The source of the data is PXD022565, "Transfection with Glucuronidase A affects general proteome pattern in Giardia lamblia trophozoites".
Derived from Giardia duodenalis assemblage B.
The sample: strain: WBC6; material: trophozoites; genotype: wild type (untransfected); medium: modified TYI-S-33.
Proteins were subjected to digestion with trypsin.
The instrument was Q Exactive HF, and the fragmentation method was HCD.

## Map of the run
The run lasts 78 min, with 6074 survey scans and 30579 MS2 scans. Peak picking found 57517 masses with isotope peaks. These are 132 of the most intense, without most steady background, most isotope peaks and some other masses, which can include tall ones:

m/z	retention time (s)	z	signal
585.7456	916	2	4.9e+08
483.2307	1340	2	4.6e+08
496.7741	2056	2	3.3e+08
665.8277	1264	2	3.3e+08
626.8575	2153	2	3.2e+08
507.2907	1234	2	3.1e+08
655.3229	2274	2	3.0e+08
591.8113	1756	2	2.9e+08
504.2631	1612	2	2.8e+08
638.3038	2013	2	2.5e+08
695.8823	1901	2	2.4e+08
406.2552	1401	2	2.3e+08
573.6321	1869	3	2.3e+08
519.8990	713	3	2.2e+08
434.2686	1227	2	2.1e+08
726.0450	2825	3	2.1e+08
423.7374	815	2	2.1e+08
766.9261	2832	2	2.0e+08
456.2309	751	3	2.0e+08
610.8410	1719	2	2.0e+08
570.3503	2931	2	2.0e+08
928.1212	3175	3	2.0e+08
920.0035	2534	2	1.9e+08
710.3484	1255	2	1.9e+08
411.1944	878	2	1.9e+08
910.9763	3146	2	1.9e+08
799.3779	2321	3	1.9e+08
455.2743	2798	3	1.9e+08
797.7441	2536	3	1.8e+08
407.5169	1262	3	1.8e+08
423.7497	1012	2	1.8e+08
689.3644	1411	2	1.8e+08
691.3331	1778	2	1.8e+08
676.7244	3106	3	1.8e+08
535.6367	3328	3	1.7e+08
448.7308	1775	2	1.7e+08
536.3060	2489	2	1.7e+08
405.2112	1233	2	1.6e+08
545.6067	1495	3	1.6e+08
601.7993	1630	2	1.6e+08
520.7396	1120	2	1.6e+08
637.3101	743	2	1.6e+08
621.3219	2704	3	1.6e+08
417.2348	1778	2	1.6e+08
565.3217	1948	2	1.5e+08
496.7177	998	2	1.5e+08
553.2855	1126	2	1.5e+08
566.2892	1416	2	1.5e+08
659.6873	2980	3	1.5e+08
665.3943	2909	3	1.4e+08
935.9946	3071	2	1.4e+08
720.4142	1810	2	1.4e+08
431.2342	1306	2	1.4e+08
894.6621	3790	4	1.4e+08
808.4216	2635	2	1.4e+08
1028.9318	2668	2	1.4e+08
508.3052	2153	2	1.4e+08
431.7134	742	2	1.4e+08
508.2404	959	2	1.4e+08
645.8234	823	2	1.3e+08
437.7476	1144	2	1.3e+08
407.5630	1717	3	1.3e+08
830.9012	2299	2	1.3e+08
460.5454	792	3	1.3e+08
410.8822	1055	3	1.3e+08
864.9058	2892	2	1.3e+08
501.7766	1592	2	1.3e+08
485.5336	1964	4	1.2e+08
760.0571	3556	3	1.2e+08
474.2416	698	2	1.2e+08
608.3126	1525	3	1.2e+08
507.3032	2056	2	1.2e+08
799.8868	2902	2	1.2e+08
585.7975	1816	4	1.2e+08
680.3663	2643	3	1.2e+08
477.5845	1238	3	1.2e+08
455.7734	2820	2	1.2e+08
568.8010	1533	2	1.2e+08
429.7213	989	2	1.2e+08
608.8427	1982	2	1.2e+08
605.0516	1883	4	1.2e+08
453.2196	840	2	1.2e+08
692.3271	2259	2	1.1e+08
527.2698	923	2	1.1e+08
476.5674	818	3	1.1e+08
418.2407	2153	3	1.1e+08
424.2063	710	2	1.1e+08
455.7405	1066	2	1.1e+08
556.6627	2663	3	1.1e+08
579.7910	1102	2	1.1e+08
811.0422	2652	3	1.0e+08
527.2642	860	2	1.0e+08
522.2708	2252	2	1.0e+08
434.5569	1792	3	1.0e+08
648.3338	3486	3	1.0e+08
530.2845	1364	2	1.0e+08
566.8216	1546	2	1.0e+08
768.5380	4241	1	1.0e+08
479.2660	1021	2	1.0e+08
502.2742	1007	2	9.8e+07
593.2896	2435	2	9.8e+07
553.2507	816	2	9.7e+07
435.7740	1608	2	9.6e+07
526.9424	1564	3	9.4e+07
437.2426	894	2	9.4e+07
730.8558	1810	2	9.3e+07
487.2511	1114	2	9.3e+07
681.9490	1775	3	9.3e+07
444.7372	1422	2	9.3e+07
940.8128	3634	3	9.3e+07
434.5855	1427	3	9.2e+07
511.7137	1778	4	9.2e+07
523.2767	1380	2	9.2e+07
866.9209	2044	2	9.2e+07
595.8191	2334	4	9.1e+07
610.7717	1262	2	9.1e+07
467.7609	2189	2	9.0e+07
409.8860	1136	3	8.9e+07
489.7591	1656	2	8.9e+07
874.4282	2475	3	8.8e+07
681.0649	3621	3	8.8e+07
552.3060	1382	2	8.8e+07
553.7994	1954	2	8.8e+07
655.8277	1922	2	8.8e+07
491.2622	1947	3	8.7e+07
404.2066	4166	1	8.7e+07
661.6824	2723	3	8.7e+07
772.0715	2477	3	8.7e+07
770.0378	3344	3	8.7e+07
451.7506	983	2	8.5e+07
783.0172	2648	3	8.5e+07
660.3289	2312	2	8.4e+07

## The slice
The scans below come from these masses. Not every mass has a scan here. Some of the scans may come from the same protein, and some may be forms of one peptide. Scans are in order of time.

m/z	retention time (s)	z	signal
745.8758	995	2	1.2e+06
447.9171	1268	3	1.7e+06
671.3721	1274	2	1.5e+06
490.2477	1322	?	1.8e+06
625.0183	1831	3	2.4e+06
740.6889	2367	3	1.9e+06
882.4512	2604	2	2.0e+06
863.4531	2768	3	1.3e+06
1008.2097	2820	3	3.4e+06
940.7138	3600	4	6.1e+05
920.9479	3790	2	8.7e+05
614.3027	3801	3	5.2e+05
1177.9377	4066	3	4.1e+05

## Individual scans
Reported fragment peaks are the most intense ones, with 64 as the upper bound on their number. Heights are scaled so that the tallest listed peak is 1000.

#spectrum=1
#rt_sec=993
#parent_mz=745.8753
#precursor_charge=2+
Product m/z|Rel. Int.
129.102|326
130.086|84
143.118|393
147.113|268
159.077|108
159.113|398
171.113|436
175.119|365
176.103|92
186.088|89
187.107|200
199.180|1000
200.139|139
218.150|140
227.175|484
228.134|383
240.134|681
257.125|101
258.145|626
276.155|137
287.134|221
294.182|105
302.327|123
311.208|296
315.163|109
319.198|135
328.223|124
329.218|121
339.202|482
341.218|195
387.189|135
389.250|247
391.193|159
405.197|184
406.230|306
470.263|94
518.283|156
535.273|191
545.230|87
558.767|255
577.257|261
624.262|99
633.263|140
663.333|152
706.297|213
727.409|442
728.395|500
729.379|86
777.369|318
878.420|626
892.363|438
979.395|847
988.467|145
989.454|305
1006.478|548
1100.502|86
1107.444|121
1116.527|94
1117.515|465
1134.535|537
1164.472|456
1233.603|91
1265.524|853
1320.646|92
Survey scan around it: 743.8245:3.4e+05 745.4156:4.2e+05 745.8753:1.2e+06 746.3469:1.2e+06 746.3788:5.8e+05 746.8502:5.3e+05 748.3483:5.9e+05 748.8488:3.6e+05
Explained peaks:
147.113: y1
218.150: y2
319.198: y3
406.230: y4
535.273: y5
663.333: y6
777.369: y7
878.420: y8
1006.478: y9
1134.535: y10
1233.603: y11
1320.646: y12
171.113: b2
258.145: b3
129.102: y1-H2O
130.086: y1-NH3
200.139: y2-H2O
988.467: y9-H2O
989.454: y9-NH3
1116.527: y10-H2O
1117.515: y10-NH3
558.767: y10-H2O²⁺
240.134: b3-H2O
339.202: b4-H2O
143.118: a2
159.113: SV-CO internal
187.107: SV internal
228.134: VQ internal
257.125: QQ internal
315.163: SVQ internal
Possible peptides:
#1 GLSVQQTNQESTAK (0.99)
Another precursor seems to contribute: LITGQSGEEGESER [z=2] - y1 175.119, b2 227.175, b3 328.223, y3 391.193, y5 577.257, y6 706.297, y8 892.363, y9 979.395, y11 1164.472, y12 1265.524

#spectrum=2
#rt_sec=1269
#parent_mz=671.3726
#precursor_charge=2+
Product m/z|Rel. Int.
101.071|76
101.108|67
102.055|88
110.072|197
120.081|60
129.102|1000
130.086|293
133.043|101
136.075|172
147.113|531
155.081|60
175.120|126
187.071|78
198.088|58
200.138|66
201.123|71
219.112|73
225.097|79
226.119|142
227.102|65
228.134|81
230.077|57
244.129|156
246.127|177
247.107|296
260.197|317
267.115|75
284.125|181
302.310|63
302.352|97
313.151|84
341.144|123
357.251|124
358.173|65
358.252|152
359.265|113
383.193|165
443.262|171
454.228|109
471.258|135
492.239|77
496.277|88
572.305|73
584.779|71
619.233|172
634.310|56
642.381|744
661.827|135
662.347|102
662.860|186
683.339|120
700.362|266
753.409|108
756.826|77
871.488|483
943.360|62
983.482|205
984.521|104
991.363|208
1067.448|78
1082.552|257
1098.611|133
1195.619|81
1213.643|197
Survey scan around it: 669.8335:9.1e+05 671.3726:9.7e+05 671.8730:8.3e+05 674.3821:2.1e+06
Explained peaks:
147.113: y1
260.197: y2
359.265: y3
642.381: y6
871.488: y8
1098.611: y10
1213.643: y11
244.129: b2
358.173: b3
471.258: b4
572.305: b5
700.362: b6
983.482: b9
492.239: b9²⁺
1082.552: b10
1195.619: b11
129.102: y1-H2O
130.086: y1-NH3
753.409: y7-NH3
226.119: b2-H2O
227.102: b2-NH3
341.144: b3-NH3
454.228: b4-NH3
683.339: b6-NH3
101.108: a1
443.262: a4
662.860: parent-NH3²⁺
155.081: PG internal
187.071: GE internal
200.138: NI-CO internal
228.134: NI internal
230.077: DN internal
284.125: PGE internal
383.193: PGEV internal
496.277: PGEVI internal
101.071: imm. Q
102.055: imm. E
Possible peptides:
#1 KDNITQPGEVIK (0.99)

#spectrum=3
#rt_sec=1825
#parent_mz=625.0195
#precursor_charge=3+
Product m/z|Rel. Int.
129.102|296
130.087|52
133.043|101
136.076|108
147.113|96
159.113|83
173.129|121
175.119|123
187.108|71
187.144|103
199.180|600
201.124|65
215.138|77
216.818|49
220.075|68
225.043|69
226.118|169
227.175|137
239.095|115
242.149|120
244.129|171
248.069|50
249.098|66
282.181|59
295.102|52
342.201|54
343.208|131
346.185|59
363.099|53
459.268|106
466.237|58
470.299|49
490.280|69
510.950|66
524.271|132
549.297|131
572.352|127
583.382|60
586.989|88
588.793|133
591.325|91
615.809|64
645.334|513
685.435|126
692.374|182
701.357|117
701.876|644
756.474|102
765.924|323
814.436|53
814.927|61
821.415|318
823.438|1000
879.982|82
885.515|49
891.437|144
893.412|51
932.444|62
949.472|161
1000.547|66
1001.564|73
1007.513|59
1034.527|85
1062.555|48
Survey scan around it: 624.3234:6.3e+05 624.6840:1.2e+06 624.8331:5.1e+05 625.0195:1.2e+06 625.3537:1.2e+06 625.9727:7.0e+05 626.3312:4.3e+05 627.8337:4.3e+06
Explained peaks:
175.119: y1
891.437: y9
524.271: y10²⁺
588.793: y11²⁺
645.334: y12²⁺
701.876: y13²⁺
765.924: y14²⁺
510.950: y14³⁺
823.438: y15²⁺
549.297: y15³⁺
879.982: y16²⁺
586.989: y16³⁺
227.175: b2
342.201: b3
470.299: b4
583.382: b5
814.436: y15-H2O²⁺
814.927: y15-NH3²⁺
199.180: a2
226.118: PAG internal
244.129: DK internal
Possible peptides:
#1 LIDKLIERPAGTTTMGR picked at isotope +1 (0.99)

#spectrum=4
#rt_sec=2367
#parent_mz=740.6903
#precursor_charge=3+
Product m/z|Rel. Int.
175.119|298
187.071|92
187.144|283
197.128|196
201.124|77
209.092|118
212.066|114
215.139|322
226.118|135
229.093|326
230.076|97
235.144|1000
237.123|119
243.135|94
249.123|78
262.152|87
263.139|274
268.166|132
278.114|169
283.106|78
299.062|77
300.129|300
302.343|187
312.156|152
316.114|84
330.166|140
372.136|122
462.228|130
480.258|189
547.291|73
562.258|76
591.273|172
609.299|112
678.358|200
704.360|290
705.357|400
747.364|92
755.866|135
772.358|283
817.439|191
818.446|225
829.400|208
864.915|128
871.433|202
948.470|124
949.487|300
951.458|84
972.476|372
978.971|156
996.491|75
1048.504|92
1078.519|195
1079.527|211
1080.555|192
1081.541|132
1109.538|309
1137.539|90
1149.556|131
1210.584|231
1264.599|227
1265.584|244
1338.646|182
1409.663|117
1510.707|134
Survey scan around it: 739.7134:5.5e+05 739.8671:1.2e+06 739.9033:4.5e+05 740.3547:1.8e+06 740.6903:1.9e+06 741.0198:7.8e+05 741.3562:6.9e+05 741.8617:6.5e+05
Explained peaks:
175.119: y1
262.152: y2
480.258: y4
609.299: y5
772.358: y6
871.433: y7
972.476: y8
1109.538: y9
1210.584: y10
1338.646: y11
1409.663: y12
705.357: y12²⁺
1510.707: y13
755.866: y13²⁺
829.400: y14²⁺
864.915: y15²⁺
978.971: y17²⁺
263.139: b2
562.258: b5
747.364: y13-NH3²⁺
235.144: a2
201.124: TV internal
229.093: NN internal
249.123: FT internal
278.114: YN internal
300.129: NNA internal
Possible peptides:
#1 VYNNAFTAQTHTVYEFASR picked at isotope +1 (0.99)

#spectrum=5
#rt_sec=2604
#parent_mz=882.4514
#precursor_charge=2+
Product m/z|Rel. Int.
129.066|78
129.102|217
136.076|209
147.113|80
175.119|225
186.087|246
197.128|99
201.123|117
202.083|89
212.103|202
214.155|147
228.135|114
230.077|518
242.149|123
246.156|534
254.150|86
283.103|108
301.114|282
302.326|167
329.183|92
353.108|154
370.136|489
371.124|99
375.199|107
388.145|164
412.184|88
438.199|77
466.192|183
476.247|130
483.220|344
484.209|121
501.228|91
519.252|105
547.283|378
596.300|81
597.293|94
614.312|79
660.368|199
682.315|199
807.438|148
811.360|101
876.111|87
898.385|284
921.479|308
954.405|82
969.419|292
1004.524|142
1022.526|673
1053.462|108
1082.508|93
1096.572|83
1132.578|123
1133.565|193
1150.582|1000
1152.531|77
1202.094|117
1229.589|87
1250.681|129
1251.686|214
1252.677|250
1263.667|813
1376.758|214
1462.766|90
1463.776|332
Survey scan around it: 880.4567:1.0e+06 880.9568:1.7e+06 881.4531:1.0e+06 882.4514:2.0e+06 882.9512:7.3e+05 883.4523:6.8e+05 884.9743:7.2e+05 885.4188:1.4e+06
Explained peaks:
175.119: y1
246.156: y2
375.199: y3
476.247: y4
547.283: y5
660.368: y6
807.438: y7
921.479: y8
1022.526: y9
1150.582: y10
1263.667: y11
1376.758: y12
1463.776: y13
230.077: b2
301.114: b3
388.145: b4
501.228: b5
614.312: b6
1004.524: y9-H2O
1132.578: y10-H2O
1133.565: y10-NH3
283.103: b3-H2O
370.136: b4-H2O
371.124: b4-NH3
483.220: b5-H2O
484.209: b5-NH3
596.300: b6-H2O
597.293: b6-NH3
202.083: a2
186.087: NA internal
201.123: SL internal
214.155: LQ-CO internal
242.149: LQ internal
Possible peptides:
#1 DNASLLQTNFIATEAR (0.99)

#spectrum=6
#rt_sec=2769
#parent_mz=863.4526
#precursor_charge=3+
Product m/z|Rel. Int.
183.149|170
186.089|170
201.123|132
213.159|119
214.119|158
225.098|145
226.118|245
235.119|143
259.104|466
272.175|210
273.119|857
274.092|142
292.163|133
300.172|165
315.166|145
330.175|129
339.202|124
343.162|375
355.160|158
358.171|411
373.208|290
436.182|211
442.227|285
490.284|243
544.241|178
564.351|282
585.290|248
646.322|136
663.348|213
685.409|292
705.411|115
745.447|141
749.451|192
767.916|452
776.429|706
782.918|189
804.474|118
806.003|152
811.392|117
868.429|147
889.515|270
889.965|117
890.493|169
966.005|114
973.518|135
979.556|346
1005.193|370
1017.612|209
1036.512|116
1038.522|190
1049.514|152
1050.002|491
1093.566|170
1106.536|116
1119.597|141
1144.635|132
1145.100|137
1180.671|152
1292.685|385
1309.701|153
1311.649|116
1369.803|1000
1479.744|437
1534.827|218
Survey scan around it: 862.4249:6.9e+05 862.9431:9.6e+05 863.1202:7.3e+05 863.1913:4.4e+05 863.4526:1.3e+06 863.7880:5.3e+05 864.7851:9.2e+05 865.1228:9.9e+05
Explained peaks:
745.447: y7
979.556: y9
490.284: y9²⁺
1292.685: y12
966.005: y17²⁺
300.172: b2
544.241: b4
272.175: a2
Possible peptides:
#1 IWDEIYIAYKPTDPHAVLSVEK picked at isotope +1 (0.70)

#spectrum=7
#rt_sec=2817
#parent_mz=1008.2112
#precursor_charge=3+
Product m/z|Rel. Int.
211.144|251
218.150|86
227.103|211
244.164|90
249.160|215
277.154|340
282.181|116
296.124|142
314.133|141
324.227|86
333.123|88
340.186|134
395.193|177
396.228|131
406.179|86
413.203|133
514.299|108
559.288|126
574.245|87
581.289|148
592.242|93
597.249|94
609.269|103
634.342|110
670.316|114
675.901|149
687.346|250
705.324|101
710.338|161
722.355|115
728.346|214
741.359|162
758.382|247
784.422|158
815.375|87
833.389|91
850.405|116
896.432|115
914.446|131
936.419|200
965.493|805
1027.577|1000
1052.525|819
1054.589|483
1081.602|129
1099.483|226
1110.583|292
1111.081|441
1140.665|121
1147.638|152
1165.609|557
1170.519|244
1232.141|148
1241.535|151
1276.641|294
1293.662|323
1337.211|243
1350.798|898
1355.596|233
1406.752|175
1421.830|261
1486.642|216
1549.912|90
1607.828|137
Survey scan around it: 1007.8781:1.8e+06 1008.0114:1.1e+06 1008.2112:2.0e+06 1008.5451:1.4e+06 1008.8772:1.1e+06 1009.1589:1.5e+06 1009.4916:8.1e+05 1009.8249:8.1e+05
Explained peaks:
244.164: y2
1027.577: y9
514.299: y9²⁺
1140.665: y10
1350.798: y12
675.901: y12²⁺
1421.830: y13
1549.912: y14
1054.589: y19²⁺
1147.638: y21²⁺
413.203: b4
728.346: b7
815.375: b8
914.446: b9
395.193: b4-H2O
710.338: b7-H2O
896.432: b9-H2O
282.181: PAL internal
296.124: PES-H2O internal
314.133: PES internal
324.227: PLI internal
340.186: IPE internal
559.288: PALNY internal
687.346: PALNYQ internal
Possible peptides:
#1 LSDPESVSVPALNYQAPLIPEQVTTKPK picked at isotope +1 (0.90)

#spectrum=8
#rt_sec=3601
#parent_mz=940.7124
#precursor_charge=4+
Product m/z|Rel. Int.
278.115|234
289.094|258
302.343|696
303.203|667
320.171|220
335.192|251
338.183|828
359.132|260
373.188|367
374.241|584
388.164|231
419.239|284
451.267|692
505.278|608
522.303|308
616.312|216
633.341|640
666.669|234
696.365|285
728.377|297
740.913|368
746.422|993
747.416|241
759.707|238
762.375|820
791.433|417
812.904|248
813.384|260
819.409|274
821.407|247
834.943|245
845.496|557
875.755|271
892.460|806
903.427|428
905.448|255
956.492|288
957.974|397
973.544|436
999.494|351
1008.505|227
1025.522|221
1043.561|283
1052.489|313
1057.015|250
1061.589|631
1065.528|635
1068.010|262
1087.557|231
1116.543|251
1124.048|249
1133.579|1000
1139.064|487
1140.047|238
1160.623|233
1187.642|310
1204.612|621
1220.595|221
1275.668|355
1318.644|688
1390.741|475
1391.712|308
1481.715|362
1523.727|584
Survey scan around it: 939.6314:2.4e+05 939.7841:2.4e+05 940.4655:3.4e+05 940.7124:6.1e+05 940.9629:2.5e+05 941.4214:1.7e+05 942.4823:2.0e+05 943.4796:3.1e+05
Explained peaks:
303.203: y3
374.241: y4
505.278: y5
633.341: y6
746.422: y7
845.496: y8
973.544: y9
1133.579: y10
1204.612: y11
1318.644: y12
1481.715: y13
338.183: b3
451.267: b4
522.303: b5
696.365: b7
1043.561: b10
740.913: b14²⁺
834.943: b16²⁺
892.460: b17²⁺
957.974: b18²⁺
1008.505: b19²⁺
1065.528: b20²⁺
1139.064: b21²⁺
759.707: b21³⁺
1220.595: b22²⁺
875.755: b24³⁺
616.312: y6-NH3
1116.543: y10-NH3
320.171: b3-H2O
791.433: b8-H2O
999.494: b19-H2O²⁺
1057.015: b20-NH3²⁺
278.115: YN internal
289.094: C(cam)Q internal
373.188: LQM internal
388.164: C(cam)QV internal
Possible peptides:
#1 LSHIASSIPHPNILGMDMTNFYNAC(cam)QVLQMAGVK picked at isotope +2 (0.98)

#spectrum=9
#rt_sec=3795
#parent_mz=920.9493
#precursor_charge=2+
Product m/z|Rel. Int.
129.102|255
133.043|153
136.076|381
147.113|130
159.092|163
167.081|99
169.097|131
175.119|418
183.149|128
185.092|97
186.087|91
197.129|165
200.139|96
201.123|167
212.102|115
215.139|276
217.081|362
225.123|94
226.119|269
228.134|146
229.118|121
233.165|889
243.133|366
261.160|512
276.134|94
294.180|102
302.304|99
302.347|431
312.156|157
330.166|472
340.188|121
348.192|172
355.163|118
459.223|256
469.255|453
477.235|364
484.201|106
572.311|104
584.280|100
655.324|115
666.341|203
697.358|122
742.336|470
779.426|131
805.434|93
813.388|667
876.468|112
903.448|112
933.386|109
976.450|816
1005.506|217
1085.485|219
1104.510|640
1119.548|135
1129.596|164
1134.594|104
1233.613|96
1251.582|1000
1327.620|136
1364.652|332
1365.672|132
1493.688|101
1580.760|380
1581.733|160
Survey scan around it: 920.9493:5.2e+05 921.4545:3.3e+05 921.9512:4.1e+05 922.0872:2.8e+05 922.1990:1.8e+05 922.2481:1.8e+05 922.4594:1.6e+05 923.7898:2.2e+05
Explained peaks:
175.119: y1
469.255: y3
584.280: y4
655.324: y5
813.388: y7
976.450: y8
1104.510: y9
1251.582: y10
1364.652: y11
1493.688: y12
261.160: b2
348.192: b3
477.235: b4
459.223: b4-H2O
572.311: b5-H2O
233.165: a2
201.123: IS internal
215.139: EL-CO internal
217.081: SE internal
225.123: EL-H2O internal
243.133: EL internal
276.134: FQ internal
312.156: ISE-H2O internal
330.166: ISE internal
136.076: imm. Y
Possible peptides:
#1 FISELFQYASADFFR (0.99)

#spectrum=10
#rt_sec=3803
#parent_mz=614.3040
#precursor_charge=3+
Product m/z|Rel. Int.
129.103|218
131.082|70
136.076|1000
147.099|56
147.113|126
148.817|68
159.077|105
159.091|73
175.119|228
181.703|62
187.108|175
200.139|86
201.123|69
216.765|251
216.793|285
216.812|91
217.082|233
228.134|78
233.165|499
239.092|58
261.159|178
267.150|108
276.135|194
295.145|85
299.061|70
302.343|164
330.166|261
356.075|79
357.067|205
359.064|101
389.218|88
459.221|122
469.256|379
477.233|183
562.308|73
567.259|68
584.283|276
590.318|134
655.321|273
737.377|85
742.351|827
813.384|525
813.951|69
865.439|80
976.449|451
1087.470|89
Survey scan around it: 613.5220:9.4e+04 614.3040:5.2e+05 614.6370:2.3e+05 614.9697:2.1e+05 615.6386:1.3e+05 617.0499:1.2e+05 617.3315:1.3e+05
The same neutral mass as scan 9, at another charge and at about the same time. Shared peaks include scan 9's b2, b4, y1, y3, y4, y5, y7 and y8.
Explained peaks:
175.119: y1
469.256: y3
584.283: y4
655.321: y5
742.351: y6
813.384: y7
976.449: y8
261.159: b2
477.233: b4
590.318: b5
737.377: b6
865.439: b7
567.259: y4-NH3
1087.470: y9-NH3
459.221: b4-H2O
233.165: a2
131.082: AS-CO internal
159.077: AS internal
201.123: IS internal
217.082: SE internal
267.150: FF-CO internal
276.135: FQ internal
295.145: FF internal
330.166: ISE internal
389.218: LFQ internal
136.076: imm. Y
Possible peptides:
#1 FISELFQYASADFFR (0.99)

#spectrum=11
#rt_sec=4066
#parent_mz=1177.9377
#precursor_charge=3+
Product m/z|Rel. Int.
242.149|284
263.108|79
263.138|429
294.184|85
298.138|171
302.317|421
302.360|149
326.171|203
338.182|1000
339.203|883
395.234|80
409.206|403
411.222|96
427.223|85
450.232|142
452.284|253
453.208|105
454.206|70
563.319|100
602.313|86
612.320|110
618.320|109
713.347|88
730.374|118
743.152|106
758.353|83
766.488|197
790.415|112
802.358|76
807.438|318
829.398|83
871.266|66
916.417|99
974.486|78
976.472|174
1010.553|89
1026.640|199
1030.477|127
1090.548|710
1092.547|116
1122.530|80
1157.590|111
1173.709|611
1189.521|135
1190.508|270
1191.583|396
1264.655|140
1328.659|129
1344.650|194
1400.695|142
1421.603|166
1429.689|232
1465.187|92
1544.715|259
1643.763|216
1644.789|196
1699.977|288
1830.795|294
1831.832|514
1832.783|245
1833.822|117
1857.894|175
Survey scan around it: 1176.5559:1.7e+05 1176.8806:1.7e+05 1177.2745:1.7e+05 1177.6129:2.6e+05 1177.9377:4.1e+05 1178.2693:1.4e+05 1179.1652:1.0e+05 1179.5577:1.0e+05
Explained peaks:
829.398: y7
1030.477: y10
1190.508: y11
1830.795: y17
766.488: b7
1026.640: b9
1173.709: b10
Possible peptides:
#1 RINIIGVFLFPLDTVPAEITEC(cam)GGSASFEFTK picked at isotope +3 (0.90)

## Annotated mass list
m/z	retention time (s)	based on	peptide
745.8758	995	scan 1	GLSVQQTNQESTAK
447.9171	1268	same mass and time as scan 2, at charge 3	KDNITQPGEVIK
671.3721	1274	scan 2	KDNITQPGEVIK
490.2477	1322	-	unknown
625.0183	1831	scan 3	LIDKLIERPAGTTTMGR picked at isotope +1
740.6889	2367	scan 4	VYNNAFTAQTHTVYEFASR picked at isotope +1
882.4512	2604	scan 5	DNASLLQTNFIATEAR
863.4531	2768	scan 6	IWDEIYIAYKPTDPHAVLSVEK picked at isotope +1 (uncertain)
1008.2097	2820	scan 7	LSDPESVSVPALNYQAPLIPEQVTTKPK picked at isotope +1
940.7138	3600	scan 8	LSHIASSIPHPNILGMDMTNFYNAC(cam)QVLQMAGVK picked at isotope +2
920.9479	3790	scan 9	FISELFQYASADFFR
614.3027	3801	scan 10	FISELFQYASADFFR
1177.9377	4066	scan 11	RINIIGVFLFPLDTVPAEITEC(cam)GGSASFEFTK picked at isotope +3